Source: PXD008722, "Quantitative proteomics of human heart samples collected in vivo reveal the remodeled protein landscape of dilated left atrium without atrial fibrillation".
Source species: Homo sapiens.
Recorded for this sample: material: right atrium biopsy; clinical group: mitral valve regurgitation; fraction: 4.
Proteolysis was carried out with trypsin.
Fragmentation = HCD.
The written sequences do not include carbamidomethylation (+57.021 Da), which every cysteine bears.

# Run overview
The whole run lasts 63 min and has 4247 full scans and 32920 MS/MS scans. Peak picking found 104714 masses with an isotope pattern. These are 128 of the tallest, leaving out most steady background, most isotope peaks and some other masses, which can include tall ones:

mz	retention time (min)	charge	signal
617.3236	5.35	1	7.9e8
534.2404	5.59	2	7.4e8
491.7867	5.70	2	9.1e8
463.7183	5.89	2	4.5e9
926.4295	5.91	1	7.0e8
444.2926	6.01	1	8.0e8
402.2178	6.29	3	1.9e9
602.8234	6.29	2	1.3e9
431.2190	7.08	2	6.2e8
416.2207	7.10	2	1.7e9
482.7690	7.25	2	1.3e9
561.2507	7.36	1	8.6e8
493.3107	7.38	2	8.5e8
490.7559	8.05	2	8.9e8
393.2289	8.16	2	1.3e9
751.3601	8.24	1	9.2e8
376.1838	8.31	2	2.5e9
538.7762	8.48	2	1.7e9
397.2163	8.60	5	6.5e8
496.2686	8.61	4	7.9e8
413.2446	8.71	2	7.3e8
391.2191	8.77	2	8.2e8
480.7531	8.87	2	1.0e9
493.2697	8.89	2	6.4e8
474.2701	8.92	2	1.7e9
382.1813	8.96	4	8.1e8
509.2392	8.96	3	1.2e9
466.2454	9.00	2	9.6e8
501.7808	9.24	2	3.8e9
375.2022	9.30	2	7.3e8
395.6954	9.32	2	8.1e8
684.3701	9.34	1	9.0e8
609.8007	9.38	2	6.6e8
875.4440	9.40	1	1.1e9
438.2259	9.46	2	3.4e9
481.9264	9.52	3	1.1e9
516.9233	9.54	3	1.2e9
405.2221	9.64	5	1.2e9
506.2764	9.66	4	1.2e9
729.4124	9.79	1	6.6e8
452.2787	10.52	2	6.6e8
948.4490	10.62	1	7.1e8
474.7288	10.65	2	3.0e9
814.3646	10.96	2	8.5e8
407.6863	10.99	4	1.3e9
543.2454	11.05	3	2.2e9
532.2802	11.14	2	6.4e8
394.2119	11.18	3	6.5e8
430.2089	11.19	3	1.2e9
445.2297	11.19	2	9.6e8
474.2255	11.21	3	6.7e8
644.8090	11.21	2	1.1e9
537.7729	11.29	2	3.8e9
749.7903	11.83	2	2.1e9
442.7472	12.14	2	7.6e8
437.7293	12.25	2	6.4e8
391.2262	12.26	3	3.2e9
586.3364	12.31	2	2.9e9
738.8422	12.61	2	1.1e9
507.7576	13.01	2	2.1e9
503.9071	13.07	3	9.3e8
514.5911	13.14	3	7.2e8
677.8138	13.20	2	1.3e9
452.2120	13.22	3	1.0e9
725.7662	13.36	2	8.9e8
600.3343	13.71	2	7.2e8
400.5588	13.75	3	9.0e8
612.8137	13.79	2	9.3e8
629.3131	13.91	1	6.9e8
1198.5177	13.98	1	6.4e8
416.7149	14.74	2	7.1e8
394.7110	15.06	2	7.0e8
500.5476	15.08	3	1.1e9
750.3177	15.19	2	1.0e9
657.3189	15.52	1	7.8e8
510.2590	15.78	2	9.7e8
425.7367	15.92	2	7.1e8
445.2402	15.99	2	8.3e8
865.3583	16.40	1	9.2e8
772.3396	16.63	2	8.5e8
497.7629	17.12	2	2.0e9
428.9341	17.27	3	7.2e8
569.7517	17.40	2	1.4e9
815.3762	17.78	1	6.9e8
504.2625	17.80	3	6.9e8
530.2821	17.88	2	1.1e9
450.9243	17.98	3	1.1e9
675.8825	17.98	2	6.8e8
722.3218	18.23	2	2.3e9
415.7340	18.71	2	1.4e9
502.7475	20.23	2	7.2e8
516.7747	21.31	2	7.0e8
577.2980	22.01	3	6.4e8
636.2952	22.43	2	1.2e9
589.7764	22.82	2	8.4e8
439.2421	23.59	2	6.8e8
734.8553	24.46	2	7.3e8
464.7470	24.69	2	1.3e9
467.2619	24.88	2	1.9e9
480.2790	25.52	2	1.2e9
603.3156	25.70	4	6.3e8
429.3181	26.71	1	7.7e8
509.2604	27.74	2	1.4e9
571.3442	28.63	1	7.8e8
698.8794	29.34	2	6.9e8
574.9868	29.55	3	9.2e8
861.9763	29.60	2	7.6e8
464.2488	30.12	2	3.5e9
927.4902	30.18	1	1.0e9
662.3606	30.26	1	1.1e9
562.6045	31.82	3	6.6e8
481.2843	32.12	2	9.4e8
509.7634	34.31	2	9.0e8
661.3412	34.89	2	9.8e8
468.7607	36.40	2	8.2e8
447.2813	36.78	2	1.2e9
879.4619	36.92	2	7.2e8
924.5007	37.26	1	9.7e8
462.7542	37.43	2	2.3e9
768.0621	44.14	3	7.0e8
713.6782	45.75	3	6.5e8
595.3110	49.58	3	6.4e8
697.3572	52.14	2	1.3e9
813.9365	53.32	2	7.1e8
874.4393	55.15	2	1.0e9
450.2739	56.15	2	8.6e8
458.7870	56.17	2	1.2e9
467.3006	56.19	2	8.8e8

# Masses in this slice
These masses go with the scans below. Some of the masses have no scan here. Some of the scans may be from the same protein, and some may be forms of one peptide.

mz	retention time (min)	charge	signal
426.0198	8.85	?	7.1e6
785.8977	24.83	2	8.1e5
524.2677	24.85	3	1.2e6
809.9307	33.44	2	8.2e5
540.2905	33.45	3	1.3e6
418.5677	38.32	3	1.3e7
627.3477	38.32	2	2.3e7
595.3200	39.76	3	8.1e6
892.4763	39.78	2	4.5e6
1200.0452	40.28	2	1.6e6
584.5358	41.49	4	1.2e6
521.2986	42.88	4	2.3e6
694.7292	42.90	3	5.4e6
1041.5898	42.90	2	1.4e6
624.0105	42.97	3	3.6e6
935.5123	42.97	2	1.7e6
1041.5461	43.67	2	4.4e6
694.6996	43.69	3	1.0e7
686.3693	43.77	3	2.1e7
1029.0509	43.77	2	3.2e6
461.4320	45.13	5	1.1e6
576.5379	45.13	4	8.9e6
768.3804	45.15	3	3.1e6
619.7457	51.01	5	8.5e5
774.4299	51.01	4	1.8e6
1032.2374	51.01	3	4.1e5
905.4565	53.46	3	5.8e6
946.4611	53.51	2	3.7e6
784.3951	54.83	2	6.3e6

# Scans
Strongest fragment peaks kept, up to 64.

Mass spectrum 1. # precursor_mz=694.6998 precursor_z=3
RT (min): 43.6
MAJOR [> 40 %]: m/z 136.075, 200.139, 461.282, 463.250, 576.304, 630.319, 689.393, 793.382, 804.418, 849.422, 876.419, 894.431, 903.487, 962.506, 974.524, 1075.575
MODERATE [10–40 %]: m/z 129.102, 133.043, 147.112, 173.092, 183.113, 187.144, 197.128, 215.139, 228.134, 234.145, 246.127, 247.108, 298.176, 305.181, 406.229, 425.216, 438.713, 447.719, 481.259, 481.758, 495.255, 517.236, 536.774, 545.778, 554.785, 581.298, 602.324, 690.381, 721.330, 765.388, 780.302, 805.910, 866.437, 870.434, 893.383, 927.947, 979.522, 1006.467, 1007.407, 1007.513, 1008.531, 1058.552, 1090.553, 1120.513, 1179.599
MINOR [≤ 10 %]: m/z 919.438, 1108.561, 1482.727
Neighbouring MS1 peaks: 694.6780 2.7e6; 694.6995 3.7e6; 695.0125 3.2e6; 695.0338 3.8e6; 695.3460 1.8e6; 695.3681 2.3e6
Likeliest peptide: RSDTGLYTITAVNNLGTASK (confidence 0.99)
Assigned peaks: y1-H2O 129.102 | immonium Y 136.075 | y1 147.112 | int TA 173.092 | int TI-CO 187.144 | int TI-H2O 197.128 | int NL-CO 200.139 | int TI 215.139 | int NL 228.134 | y2 234.145 | y3 305.181 | y4 406.229 | b8-H2O 2+ 438.713 | b8 2+ 447.719 | y5 463.250 | b9-H2O 2+ 495.255 | b5 517.236 | b10-H2O 2+ 545.778 | b10 2+ 554.785 | b11-H2O 2+ 581.298 | a6 602.324 | b6 630.319 | y7 690.381 | a7 765.388 | b7 793.382 | y8 804.418 | a8 866.437 | b8-H2O 876.419 | b8 894.431 | y9 903.487 | y10 974.524 | a9 979.522 | b9 1007.513 | y11-NH3 1058.552 | y11 1075.575 | b10-H2O 1090.553 | b10 1108.561 | b11 1179.599

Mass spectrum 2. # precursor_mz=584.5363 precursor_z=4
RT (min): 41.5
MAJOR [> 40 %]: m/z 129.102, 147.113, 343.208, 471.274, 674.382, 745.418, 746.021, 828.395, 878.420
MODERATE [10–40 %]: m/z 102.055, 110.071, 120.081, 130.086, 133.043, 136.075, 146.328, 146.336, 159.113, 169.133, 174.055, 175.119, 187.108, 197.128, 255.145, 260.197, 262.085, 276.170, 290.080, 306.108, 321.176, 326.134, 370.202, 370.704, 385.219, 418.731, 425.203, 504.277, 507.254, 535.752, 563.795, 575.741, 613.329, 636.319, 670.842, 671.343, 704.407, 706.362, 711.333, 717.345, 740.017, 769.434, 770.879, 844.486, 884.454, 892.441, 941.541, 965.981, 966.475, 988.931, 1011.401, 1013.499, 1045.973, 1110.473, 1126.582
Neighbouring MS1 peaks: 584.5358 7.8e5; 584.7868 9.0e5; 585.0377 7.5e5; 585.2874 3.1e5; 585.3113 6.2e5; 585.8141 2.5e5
Likeliest peptide: VSW[Dioxidation]FKDEADVLEDDRTHIK (confidence 0.90)
Assigned peaks: immonium E 102.055 | immonium H 110.071 | immonium F 120.081 | y1-H2O 129.102 | y1-NH3 130.086 | y1 147.113 | a2 159.113 | b2 187.108 | y2 260.197 | y6 2+ 385.219 | y8 2+ 507.254 | y9 2+ 563.795 | y10 2+ 613.329 | y11 2+ 670.842 | y11 2+ isotope 671.343 | y12 2+ 706.362 | y18 3+ 746.021 | y6 769.434 | y13 2+ 770.879 | y14 2+ 828.395 | y7 884.454 | y15 2+ 892.441 | y16 2+ 965.981 | y16 2+ isotope 966.475 | y8 1013.499 | b9 1110.473 | y9 1126.582

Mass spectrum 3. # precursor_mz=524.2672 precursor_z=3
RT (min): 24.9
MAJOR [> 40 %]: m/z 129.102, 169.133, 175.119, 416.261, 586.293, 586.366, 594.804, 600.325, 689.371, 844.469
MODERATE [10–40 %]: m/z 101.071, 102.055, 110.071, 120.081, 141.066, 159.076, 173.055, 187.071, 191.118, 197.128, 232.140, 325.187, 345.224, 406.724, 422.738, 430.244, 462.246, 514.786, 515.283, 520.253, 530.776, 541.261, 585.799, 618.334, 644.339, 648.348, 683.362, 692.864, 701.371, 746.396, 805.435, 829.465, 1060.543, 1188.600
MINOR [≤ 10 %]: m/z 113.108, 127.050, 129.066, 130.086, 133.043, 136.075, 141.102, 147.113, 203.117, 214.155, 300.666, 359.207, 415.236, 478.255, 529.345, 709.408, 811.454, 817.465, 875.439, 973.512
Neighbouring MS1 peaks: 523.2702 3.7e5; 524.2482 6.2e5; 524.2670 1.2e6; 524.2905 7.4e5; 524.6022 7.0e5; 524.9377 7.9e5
Likeliest peptide: GEPVQSEPVKMVDR (confidence 0.99)
Assigned peaks: immonium Q 101.071 | immonium E 102.055 | a2 159.076 | y1 175.119 | b2 187.071 | int PVQ 325.187 | y7 2+ 422.738 | y12 3+ 462.246 | y8-H2O 2+ 478.255 | y4 520.253 | y9 2+ 530.776 | int PVQSE 541.261 | y10-H2O 2+ 585.799 | y10-NH3 2+ 586.293 | y10 2+ 594.804 | y11 2+ 644.339 | y5 648.348 | y12 2+ 692.864 | y7 844.469 | y8 973.512 | y9 1060.543 | y10 1188.600

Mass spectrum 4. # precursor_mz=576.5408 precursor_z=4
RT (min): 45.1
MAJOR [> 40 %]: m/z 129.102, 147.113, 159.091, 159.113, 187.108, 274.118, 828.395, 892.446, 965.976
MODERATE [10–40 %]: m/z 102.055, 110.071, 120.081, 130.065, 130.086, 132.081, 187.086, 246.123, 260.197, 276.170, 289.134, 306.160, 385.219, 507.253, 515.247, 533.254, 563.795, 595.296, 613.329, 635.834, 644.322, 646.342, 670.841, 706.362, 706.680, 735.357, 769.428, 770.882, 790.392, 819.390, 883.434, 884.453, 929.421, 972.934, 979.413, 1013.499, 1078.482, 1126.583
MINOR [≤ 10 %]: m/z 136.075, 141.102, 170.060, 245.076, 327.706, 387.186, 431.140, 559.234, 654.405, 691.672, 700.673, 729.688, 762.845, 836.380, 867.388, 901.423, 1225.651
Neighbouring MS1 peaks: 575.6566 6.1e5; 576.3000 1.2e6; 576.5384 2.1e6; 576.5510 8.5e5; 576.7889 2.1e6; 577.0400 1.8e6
Compared with scan 2, the neutral mass is about 31.98 Da lighter. Recurring here: that scan's y9 2+, y10 2+, y11 2+, y12 2+, y13 2+, y14 2+, y15 2+ and y16 2+. Moved by the same mass, divided by the ion's charge: scan 2's b9 to 1078.482, y18 3+ to 735.357.
Likeliest peptide: VSWFKDEADVLEDDRTHIK (confidence 0.99)
Assigned peaks: immonium E 102.055 | immonium H 110.071 | immonium F 120.081 | y1-H2O 129.102 | y1-NH3 130.086 | y1 147.113 | immonium W 159.091 | a2 159.113 | b2 187.108 | int DE 245.076 | int SW-CO 246.123 | y2 260.197 | int SW 274.118 | int FK 276.170 | y5 2+ 327.706 | y6 2+ 385.219 | int DEAD 431.140 | y8 2+ 507.253 | y9 2+ 563.795 | y15 3+ 595.296 | y10 2+ 613.329 | y16 3+ 644.322 | y5 654.405 | y11 2+ 670.841 | y12 2+ 706.362 | y18 3+ 735.357 | y6 769.428 | y13 2+ 770.882 | y14-H2O 2+ 819.390 | y14 2+ 828.395 | y15-H2O 2+ 883.434 | y7 884.453 | y15 2+ 892.446 | y16 2+ 965.976 | y8 1013.499 | b9 1078.482 | y9 1126.583 | y10 1225.651

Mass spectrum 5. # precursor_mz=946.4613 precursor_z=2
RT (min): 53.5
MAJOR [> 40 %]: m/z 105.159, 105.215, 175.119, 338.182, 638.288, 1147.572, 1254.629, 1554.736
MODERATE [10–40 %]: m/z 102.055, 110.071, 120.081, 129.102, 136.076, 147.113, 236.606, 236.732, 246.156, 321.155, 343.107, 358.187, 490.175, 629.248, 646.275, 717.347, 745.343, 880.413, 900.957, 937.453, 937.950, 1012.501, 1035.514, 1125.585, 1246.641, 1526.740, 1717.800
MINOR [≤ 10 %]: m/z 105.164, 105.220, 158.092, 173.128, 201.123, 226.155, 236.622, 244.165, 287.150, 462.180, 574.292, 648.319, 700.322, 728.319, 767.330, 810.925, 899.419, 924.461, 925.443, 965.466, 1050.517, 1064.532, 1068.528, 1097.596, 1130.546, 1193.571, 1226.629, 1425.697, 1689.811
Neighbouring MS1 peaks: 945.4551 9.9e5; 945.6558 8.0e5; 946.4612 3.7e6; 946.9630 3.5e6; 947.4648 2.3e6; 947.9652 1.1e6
Likeliest peptide: [Gln->pyro-Glu]-QCAFRVPGLIEGNEYR (confidence 0.99)
Assigned peaks: immonium E 102.055 | immonium F 120.081 | immonium Y 136.076 | y1-NH3 158.092 | y1 175.119 | y2-NH3 321.155 | y2 338.182 | b3 343.107 | a4 462.180 | b4 490.175 | y10 2+ 574.292 | b5-NH3 629.248 | y5 638.288 | b5 646.275 | a6 717.347 | b6-NH3 728.319 | b6 745.343 | y6 767.330 | y14 2+ 810.925 | y7 880.413 | b8 899.419 | parent-H2O 2+ 937.453 | parent-NH3 2+ 937.950 | b9 1012.501 | y9 1050.517 | a10 1097.596 | b10 1125.585 | y10-NH3 1130.546 | y10 1147.572 | a11 1226.629 | y11 1246.641 | b11 1254.629 | b13 1425.697 | a14 1526.740 | b14 1554.736 | a15 1689.811 | b15 1717.800

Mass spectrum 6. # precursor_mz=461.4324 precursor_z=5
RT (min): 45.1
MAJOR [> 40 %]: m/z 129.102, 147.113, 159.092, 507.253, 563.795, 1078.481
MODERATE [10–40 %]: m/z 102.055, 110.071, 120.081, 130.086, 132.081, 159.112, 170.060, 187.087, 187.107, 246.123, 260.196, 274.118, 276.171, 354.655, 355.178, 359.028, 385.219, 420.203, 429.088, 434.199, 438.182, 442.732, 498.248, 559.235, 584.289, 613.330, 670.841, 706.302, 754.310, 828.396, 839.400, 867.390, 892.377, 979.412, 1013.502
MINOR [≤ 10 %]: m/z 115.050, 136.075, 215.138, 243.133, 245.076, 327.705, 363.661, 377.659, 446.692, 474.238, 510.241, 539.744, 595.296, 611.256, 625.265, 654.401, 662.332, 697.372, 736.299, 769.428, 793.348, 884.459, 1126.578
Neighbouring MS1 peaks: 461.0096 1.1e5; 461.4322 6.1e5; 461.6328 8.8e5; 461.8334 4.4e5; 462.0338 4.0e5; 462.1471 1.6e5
The same neutral mass as scan 4, at another charge and at about the same time. Recurring here: scan 4's y8, y8 2+, y9, y9 2+, y10 2+, y11 2+, y14 2+ and y15 3+.
Likeliest peptide: VSWFKDEADVLEDDRTHIK (confidence 0.99)
Assigned peaks: immonium E 102.055 | immonium H 110.071 | immonium F 120.081 | y1-H2O 129.102 | y1-NH3 130.086 | y1 147.113 | immonium W 159.092 | a2 159.112 | b2 187.107 | int LE-CO 215.138 | int LE 243.133 | int DE 245.076 | int SW-CO 246.123 | y2 260.196 | int SW 274.118 | int FK 276.171 | y5 2+ 327.705 | b3-H2O 355.178 | y6 2+ 385.219 | y7 2+ 442.732 | y8-H2O 2+ 498.248 | y8 2+ 507.253 | int DRTH 510.241 | b9 2+ 539.744 | y9 2+ 563.795 | y15 3+ 595.296 | y10 2+ 613.330 | y5 654.401 | y11-NH3 2+ 662.332 | y11 2+ 670.841 | y6 769.428 | y14 2+ 828.396 | y7 884.459 | y8 1013.502 | b9 1078.481 | y9 1126.578

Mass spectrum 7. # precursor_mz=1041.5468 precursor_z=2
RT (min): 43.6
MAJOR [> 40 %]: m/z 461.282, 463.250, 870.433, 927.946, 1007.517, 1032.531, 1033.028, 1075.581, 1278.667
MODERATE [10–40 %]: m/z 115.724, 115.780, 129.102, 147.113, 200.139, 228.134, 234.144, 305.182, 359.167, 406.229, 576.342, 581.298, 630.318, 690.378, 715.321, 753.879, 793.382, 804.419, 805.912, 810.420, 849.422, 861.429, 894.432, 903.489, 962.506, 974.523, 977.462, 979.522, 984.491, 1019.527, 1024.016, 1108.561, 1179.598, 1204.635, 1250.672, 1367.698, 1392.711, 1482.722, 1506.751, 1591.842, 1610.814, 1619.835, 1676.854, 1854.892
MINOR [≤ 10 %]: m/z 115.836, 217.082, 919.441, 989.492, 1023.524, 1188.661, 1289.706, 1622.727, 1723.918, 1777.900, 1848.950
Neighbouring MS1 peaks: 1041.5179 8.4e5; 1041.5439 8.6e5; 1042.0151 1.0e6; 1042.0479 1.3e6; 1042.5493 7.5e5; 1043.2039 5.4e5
Same neutral mass as scan 1, in a different charge state and at about the same time. Recurring here: that scan's y3, y4, y5, y7, y8, y9, y10 and y11.
Likeliest peptide: RSDTGLYTITAVNNLGTASK (confidence 0.99)
Assigned peaks: y1-H2O 129.102 | y1 147.113 | int NL-CO 200.139 | int DT 217.082 | int NL 228.134 | y2 234.144 | y3 305.182 | b3 359.167 | y4 406.229 | y5 463.250 | b11-H2O 2+ 581.298 | b6 630.318 | y7 690.378 | b14 2+ 753.879 | b7 793.382 | y8 804.419 | b15 2+ 810.420 | b8 894.432 | y9 903.489 | y10 974.523 | a9 979.522 | b9 1007.517 | parent-H2O 2+ 1032.531 | parent-NH3 2+ 1033.028 | y11 1075.581 | b10 1108.561 | b11 1179.598 | y12 1188.661 | a12 1250.672 | b12 1278.667 | y13 1289.706 | b13 1392.711 | b14 1506.751 | a15 1591.842 | b15 1619.835 | b16 1676.854 | y17 1723.918 | b17 1777.900 | b18 1848.950

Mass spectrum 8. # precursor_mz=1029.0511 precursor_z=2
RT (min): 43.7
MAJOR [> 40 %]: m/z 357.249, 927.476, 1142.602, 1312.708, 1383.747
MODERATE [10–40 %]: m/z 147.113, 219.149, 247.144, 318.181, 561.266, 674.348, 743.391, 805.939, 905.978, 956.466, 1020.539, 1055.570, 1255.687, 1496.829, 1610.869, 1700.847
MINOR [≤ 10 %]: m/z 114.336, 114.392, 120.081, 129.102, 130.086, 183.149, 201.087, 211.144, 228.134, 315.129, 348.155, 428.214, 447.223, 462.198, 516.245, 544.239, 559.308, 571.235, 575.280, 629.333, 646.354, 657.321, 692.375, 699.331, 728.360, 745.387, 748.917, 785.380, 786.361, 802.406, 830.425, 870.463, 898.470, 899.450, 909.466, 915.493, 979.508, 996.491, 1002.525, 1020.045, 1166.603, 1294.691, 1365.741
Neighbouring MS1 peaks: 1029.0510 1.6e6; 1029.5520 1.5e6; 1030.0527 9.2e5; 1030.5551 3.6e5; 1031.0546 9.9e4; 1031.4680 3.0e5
Likeliest peptide: VFAENLAGLSKPSPSSDPIK (confidence 0.99)
Assigned peaks: immonium F 120.081 | y1-H2O 129.102 | y1-NH3 130.086 | y1 147.113 | int PI-CO 183.149 | int AE 201.087 | int PI 211.144 | a2 219.149 | int NL 228.134 | b2 247.144 | int AEN 315.129 | b3 318.181 | int FAE 348.155 | y3 357.249 | int AENL 428.214 | b4 447.223 | int FAEN 462.198 | b5-NH3 544.239 | y5 559.308 | b5 561.266 | int PSPSSD 571.235 | a6 646.354 | b6-NH3 657.321 | b6 674.348 | y14 2+ 692.375 | b7-NH3 728.360 | y7 743.391 | b7 745.387 | y15 2+ 748.917 | b8-NH3 785.380 | b8 802.406 | y16 2+ 805.939 | y8 830.425 | y17 2+ 870.463 | b9-NH3 898.470 | b18 2+ 899.450 | y18 2+ 905.978 | y9-H2O 909.466 | b9 915.493 | y9 927.476 | y19 2+ 979.508 | b10 1002.525 | parent-H2O 2+ 1020.045 | parent-NH3 2+ 1020.539 | y10 1055.570 | y11 1142.602 | y12 1255.687 | y13-H2O 1294.691 | y13 1312.708 | y14-H2O 1365.741 | y14 1383.747 | y15 1496.829 | y16 1610.869 | b17 1700.847

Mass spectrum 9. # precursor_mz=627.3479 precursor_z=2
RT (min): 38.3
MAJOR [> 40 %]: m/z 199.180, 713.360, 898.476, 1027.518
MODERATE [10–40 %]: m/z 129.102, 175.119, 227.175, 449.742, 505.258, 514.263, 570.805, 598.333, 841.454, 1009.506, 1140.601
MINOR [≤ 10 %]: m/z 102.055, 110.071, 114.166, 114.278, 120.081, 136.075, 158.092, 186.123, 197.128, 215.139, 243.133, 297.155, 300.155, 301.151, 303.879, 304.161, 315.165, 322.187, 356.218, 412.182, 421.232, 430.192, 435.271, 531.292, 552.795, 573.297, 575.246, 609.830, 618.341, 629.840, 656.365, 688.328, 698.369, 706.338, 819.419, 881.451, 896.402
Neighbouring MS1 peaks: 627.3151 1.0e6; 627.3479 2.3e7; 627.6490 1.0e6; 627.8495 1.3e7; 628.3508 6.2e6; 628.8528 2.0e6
Likeliest peptide: LLEGKDYIFR (confidence 0.99)
Assigned peaks: immonium E 102.055 | immonium F 120.081 | immonium Y 136.075 | y1-NH3 158.092 | y1 175.119 | int GK 186.123 | a2 199.180 | int LE-CO 215.139 | b2 227.175 | int LE 243.133 | int EGK-H2O 297.155 | int LEG 300.155 | int GKD 301.151 | int EGK 315.165 | y2 322.187 | b3 356.218 | y6 2+ 421.232 | int EGKD 430.192 | y3 435.271 | y7 2+ 449.742 | y8-H2O 2+ 505.258 | y8 2+ 514.263 | y9 2+ 570.805 | y4 598.333 | parent-H2O 2+ 618.341 | b6 656.365 | y5 713.360 | b7 819.419 | y6 841.454 | y7-NH3 881.451 | y7 898.476 | y8-H2O 1009.506 | y8 1027.518 | y9 1140.601

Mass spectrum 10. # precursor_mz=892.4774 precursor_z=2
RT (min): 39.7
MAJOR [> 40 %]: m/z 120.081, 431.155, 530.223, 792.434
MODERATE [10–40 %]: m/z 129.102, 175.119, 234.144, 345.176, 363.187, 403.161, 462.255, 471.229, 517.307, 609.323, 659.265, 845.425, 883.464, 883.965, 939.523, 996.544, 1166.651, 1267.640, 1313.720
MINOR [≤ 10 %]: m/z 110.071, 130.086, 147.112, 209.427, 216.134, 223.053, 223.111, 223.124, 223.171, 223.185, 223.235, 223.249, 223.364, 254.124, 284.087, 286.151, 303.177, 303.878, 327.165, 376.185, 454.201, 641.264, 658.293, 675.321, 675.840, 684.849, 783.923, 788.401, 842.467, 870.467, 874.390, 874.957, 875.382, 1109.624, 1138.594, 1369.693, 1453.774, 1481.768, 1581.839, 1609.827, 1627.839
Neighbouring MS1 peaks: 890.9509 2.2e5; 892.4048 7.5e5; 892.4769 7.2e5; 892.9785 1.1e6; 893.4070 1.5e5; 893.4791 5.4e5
Likeliest peptide: AENRFGIGPPVETIQR (confidence 0.99)
Assigned peaks: immonium F 120.081 | y1 175.119 | y2-NH3 286.151 | y2 303.177 | b4-NH3 454.201 | b4 471.229 | y4 517.307 | b6-NH3 658.293 | b6 675.321 | b13-H2O 2+ 675.840 | b13 2+ 684.849 | y14-NH3 2+ 783.923 | b7 788.401 | y14 2+ 792.434 | y7 842.467 | b8 845.425 | parent-H2O 2+ 883.464 | parent-NH3 2+ 883.965 | y8 939.523 | y9 996.544 | y10 1109.624 | b11 1138.594 | y11 1166.651 | b12 1267.640 | y12 1313.720 | a14 1453.774 | b14 1481.768 | a15 1581.839 | b15 1609.827

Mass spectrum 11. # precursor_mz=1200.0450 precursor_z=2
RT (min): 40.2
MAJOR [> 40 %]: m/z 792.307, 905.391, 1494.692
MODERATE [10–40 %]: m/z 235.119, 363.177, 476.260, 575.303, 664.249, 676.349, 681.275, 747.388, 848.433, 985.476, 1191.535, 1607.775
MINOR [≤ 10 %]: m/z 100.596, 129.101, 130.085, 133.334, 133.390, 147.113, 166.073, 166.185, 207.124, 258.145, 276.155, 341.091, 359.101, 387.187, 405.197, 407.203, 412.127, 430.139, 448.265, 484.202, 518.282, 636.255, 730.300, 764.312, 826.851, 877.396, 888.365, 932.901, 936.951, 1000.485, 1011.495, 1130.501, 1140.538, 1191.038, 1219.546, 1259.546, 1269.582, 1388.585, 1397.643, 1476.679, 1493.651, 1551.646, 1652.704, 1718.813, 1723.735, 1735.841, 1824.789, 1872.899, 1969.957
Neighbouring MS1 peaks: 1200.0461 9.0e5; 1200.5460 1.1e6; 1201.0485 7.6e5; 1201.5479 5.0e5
Likeliest peptide: CN[Ammonia-loss]TAPHQIPQEEYTATGLEEK (confidence 0.75)
Assigned peaks: y1-H2O 129.101 | y1-NH3 130.085 | y1 147.113 | int PH-CO 207.124 | int PH 235.119 | y2-H2O 258.145 | y2 276.155 | b3-H2O 341.091 | b3 359.101 | int PHQ 363.177 | y3-H2O 387.187 | y3 405.197 | int TAPH 407.203 | b4-H2O 412.127 | b4 430.139 | int PHQI 476.260 | int PQEE 484.202 | y4 518.282 | y5 575.303 | a6 636.255 | b6 664.249 | y6 676.349 | y7 747.388 | a7 764.312 | b7 792.307 | b14 2+ 826.851 | y8 848.433 | a8 877.396 | b8-NH3 888.365 | b8 905.391 | b17-NH3 2+ 932.901 | y16 2+ 936.951 | y17 2+ 985.476 | y9 1011.495 | b10 1130.501 | y10 1140.538 | parent-H2O 2+ 1191.038 | parent-NH3 2+ 1191.535 | b11 1259.546 | y11 1269.582 | b12 1388.585 | y12 1397.643 | y13-H2O 1476.679 | y13 1494.692 | b13 1551.646 | y14 1607.775 | b14 1652.704 | y15-NH3 1718.813 | b15 1723.735 | y15 1735.841 | b16 1824.789 | y16 1872.899 | y17 1969.957

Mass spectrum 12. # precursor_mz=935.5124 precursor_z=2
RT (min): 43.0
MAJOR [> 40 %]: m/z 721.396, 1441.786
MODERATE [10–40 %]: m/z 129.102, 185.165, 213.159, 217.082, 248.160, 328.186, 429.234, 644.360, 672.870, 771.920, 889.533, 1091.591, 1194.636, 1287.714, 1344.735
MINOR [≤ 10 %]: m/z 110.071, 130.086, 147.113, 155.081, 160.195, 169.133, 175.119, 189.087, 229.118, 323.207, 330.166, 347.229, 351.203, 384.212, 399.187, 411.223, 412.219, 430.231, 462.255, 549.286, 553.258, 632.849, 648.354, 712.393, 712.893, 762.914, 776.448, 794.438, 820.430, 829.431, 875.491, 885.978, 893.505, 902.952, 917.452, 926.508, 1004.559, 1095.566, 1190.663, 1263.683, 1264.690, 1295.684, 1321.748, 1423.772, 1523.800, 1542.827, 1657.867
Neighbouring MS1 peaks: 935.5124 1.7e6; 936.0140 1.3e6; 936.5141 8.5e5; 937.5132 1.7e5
Likeliest peptide: VLDTPGPVSDLKVSDVTK (confidence 0.99)
Assigned peaks: y1-H2O 129.102 | y1-NH3 130.086 | y1 147.113 | int PG 155.081 | a2 185.165 | int DT-CO 189.087 | b2 213.159 | int DT 217.082 | int LD 229.118 | y2 248.160 | b3 328.186 | int LDT 330.166 | y3 347.229 | int PGPV 351.203 | int PVSD 399.187 | b4-H2O 411.223 | b4 429.234 | int KVSD 430.231 | y4 462.255 | y5 549.286 | int PGPVSD 553.258 | y12 2+ 644.360 | y6 648.354 | y13 2+ 672.870 | y14-H2O 2+ 712.393 | y14-H2O 2+ isotope 712.893 | y14 2+ 721.396 | y15-H2O 2+ 762.914 | y15 2+ 771.920 | y7 776.448 | y16-H2O 2+ 820.430 | y16 2+ 829.431 | y17 2+ 885.978 | y8 889.533 | parent-H2O 2+ 926.508 | y9 1004.559 | y10 1091.591 | y11 1190.663 | y12 1287.714 | y13 1344.735 | y14-H2O 1423.772 | y14 1441.786 | b15 1523.800 | y15 1542.827 | y16 1657.867

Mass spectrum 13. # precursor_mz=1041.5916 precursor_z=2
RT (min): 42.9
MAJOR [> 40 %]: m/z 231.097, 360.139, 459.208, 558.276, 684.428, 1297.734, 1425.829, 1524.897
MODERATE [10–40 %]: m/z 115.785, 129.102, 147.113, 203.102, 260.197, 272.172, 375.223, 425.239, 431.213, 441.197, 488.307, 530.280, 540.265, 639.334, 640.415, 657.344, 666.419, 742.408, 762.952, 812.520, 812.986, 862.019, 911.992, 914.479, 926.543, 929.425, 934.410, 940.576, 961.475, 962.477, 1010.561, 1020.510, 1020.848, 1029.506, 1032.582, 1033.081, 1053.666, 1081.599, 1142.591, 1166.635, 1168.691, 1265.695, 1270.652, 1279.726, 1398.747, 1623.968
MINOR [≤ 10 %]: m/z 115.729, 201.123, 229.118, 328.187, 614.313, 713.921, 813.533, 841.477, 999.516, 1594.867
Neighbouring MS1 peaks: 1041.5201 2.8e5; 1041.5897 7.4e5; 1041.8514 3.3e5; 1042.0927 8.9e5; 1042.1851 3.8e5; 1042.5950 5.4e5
Likeliest peptide: TEEVVVKEDLQKPVLDLK (confidence 0.99)
Assigned peaks: y1-H2O 129.102 | y1 147.113 | int EV-CO 201.123 | a2 203.102 | int EV 229.118 | b2 231.097 | y2 260.197 | int EVV 328.187 | b3 360.139 | y3 375.223 | int PVLD 425.239 | a4 431.213 | b4-H2O 441.197 | b4 459.208 | y4 488.307 | a5 530.280 | b5-H2O 540.265 | b5 558.276 | b6-H2O 639.334 | b6 657.344 | y6-H2O 666.419 | y6 684.428 | y13 2+ 762.952 | y7 812.520 | y15 2+ 862.019 | b16 2+ 911.992 | b8 914.479 | y16 2+ 926.543 | y8 940.576 | b9 1029.506 | parent-H2O 2+ 1032.582 | parent-NH3 2+ 1033.081 | y9 1053.666 | b10 1142.591 | y10 1168.691 | b11 1270.652 | y11-H2O 1279.726 | y11 1297.734 | b12 1398.747 | y12 1425.829 | y13 1524.897 | b14 1594.867 | y14 1623.968

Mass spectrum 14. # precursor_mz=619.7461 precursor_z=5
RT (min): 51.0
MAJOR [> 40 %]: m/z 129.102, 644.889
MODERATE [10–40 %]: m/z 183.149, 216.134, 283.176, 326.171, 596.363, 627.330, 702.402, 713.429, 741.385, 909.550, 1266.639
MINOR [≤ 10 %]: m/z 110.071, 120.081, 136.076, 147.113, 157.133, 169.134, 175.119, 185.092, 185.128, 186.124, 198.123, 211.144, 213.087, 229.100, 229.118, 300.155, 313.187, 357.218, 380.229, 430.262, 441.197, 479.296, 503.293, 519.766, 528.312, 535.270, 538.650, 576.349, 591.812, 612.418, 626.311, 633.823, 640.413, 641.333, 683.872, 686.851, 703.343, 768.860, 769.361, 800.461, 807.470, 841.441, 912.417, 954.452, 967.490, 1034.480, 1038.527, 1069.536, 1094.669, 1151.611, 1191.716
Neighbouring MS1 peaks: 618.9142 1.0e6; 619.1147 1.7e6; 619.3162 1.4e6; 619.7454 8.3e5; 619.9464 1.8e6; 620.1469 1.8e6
Likeliest peptide: SKPSKPSEPMLALDPIDPPGKPVPLNITR (confidence 0.99)
Assigned peaks: int LA-CO 157.133 | y1 175.119 | int PI-CO 183.149 | int PS 185.092 | int LA 185.128 | y3-H2O 2+ 186.124 | b2-H2O 198.123 | int PI 211.144 | int DP 213.087 | b2 216.134 | int PM 229.100 | int LD 229.118 | int PGK 283.176 | int ALD 300.155 | b3 313.187 | int LDP 326.171 | y6 2+ 357.218 | int PPGK 380.229 | y12 3+ 430.262 | int DPID 441.197 | int PGKPV 479.296 | y4 503.293 | b5 528.312 | b10 2+ 535.270 | y15 3+ 538.650 | int PPGKPV 576.349 | b11 2+ 591.812 | y11 2+ 596.363 | int PSKPSE 626.311 | b12 2+ 627.330 | int PMLALD 641.333 | y12 2+ 644.889 | b13 2+ 683.872 | y13 2+ 702.402 | y6 713.429 | b14 2+ 741.385 | y15 2+ 807.470 | b8 841.441 | y8 909.550 | b10 1069.536 | y10 1094.669 | y11 1191.716

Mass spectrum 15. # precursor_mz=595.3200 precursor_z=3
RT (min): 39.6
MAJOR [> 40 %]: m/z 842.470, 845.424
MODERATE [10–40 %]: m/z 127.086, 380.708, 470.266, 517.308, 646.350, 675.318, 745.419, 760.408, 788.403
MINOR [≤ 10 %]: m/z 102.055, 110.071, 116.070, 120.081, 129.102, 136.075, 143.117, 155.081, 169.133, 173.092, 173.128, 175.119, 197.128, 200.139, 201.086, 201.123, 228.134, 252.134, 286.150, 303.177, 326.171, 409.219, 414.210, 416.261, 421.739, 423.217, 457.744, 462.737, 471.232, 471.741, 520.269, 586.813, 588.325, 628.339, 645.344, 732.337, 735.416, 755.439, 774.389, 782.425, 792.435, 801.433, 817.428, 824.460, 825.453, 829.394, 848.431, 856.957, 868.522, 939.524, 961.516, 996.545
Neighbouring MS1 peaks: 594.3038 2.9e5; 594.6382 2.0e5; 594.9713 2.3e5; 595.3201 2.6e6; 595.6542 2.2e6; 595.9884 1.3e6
The same neutral mass as scan 10, in a different charge state and at about the same time. Shared peaks include that scan's b8, y1, y2, y4, y7, y8, y9 and y14 2+.
Likeliest peptide: AENRFGIGPPVETIQR (confidence 0.99)
Assigned peaks: immonium E 102.055 | immonium F 120.081 | int GP-CO 127.086 | int GP 155.081 | int PV-CO 169.133 | a2 173.092 | y1 175.119 | int PV 197.128 | b2 201.086 | int GIG 228.134 | int GPP 252.134 | y2-NH3 286.150 | y2 303.177 | int PVE 326.171 | b8-H2O 2+ 414.210 | y3 416.261 | y7 2+ 421.739 | b8 2+ 423.217 | b9-H2O 2+ 462.737 | y8 2+ 470.266 | b4 471.232 | b9 2+ 471.741 | y4 517.308 | b10 2+ 520.269 | y5-H2O 628.339 | y5 646.350 | b6 675.318 | y13 2+ 735.416 | y6 745.419 | a7 760.408 | b7 788.403 | y14 2+ 792.435 | a8 817.428 | y7-H2O 824.460 | y7 842.470 | b8 845.424 | y15 2+ 856.957 | y8 939.524 | y9 996.545

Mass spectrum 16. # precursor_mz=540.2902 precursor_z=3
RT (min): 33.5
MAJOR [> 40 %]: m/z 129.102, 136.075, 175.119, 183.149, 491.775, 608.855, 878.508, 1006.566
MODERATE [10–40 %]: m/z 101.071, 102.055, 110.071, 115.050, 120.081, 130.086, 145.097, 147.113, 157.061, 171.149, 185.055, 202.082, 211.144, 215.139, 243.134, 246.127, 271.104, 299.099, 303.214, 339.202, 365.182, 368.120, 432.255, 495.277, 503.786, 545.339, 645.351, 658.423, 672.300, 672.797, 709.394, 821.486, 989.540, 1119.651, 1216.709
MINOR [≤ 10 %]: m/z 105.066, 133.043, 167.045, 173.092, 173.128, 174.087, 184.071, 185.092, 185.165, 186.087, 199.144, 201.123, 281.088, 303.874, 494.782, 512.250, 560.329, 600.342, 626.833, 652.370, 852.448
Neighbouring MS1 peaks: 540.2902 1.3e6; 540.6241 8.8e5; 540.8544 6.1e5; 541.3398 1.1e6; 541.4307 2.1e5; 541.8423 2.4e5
Likeliest peptide: SNGGSPIQGYIIEKR (confidence 0.99)
Assigned peaks: immonium Q 101.071 | immonium E 102.055 | int GG 115.050 | immonium Y 136.075 | a2 174.087 | y1 175.119 | int PI-CO 183.149 | b2-H2O 184.071 | b2-NH3 185.055 | int SP 185.092 | int QG 186.087 | b2 202.082 | int PI 211.144 | int IE-CO 215.139 | int IE 243.134 | b4-NH3 299.099 | y2 303.214 | int PIQ 339.202 | y3 432.255 | y8-H2O 2+ 494.782 | y8-NH3 2+ 495.277 | y8 2+ 503.786 | y4 545.339 | y9 2+ 560.329 | y10-NH3 2+ 600.342 | y10 2+ 608.855 | y11 2+ 652.370 | y5 658.423 | y13 2+ 709.394 | y6 821.486 | y7 878.508 | y8-NH3 989.540 | y8 1006.566 | y9 1119.651 | y10 1216.709

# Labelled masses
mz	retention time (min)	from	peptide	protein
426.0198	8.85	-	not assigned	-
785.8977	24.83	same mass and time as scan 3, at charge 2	GEPVQSEPVKMVDR	TTN
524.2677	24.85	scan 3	GEPVQSEPVKMVDR	TTN
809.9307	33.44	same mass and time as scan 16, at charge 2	SNGGSPIQGYIIEKR	TTN
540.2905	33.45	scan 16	SNGGSPIQGYIIEKR	TTN
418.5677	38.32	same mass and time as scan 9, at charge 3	LLEGKDYIFR	TTN
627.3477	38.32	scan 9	LLEGKDYIFR	TTN
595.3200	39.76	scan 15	AENRFGIGPPVETIQR	TTN
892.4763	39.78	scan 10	AENRFGIGPPVETIQR	TTN
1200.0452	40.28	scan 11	CN[Ammonia-loss]TAPHQIPQEEYTATGLEEK (uncertain)	TTN, if the peptide is right
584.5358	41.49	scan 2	VSW[Dioxidation]FKDEADVLEDDRTHIK	TTN
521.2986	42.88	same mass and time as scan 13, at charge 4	TEEVVVKEDLQKPVLDLK	TTN
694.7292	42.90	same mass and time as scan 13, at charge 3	TEEVVVKEDLQKPVLDLK	TTN
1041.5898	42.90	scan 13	TEEVVVKEDLQKPVLDLK	TTN
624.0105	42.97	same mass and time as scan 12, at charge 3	VLDTPGPVSDLKVSDVTK	TTN
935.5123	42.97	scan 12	VLDTPGPVSDLKVSDVTK	TTN
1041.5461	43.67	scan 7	RSDTGLYTITAVNNLGTASK	TTN
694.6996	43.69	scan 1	RSDTGLYTITAVNNLGTASK	TTN
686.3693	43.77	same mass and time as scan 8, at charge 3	VFAENLAGLSKPSPSSDPIK	TTN
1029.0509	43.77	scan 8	VFAENLAGLSKPSPSSDPIK	TTN
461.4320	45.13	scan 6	VSWFKDEADVLEDDRTHIK	TTN
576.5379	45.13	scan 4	VSWFKDEADVLEDDRTHIK	TTN
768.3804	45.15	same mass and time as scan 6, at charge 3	VSWFKDEADVLEDDRTHIK	TTN
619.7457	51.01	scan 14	SKPSKPSEPMLALDPIDPPGKPVPLNITR	TTN
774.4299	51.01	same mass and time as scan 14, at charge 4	SKPSKPSEPMLALDPIDPPGKPVPLNITR	TTN
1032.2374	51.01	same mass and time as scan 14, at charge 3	SKPSKPSEPMLALDPIDPPGKPVPLNITR	TTN
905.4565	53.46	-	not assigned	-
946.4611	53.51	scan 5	[Gln->pyro-Glu]-QCAFRVPGLIEGNEYR	TTN
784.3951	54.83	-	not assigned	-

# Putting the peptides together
- Scans 1, 2, 3, 4, 5, 6, 7, 8, 9, 10, 12, 13, 14, 15 and 16: 11 peptides of Titin (TTN, Q8WZ42). These scans cover residues 16247-16261, 16914-16929, 17115-17134, 17777-17795, 17903-17912, 18704-18723, 18788-18803, 19116-19133, 19622-19639, 21482-21495 and 22269-22297 of its 34350 residues. Scan 11 may belong here too.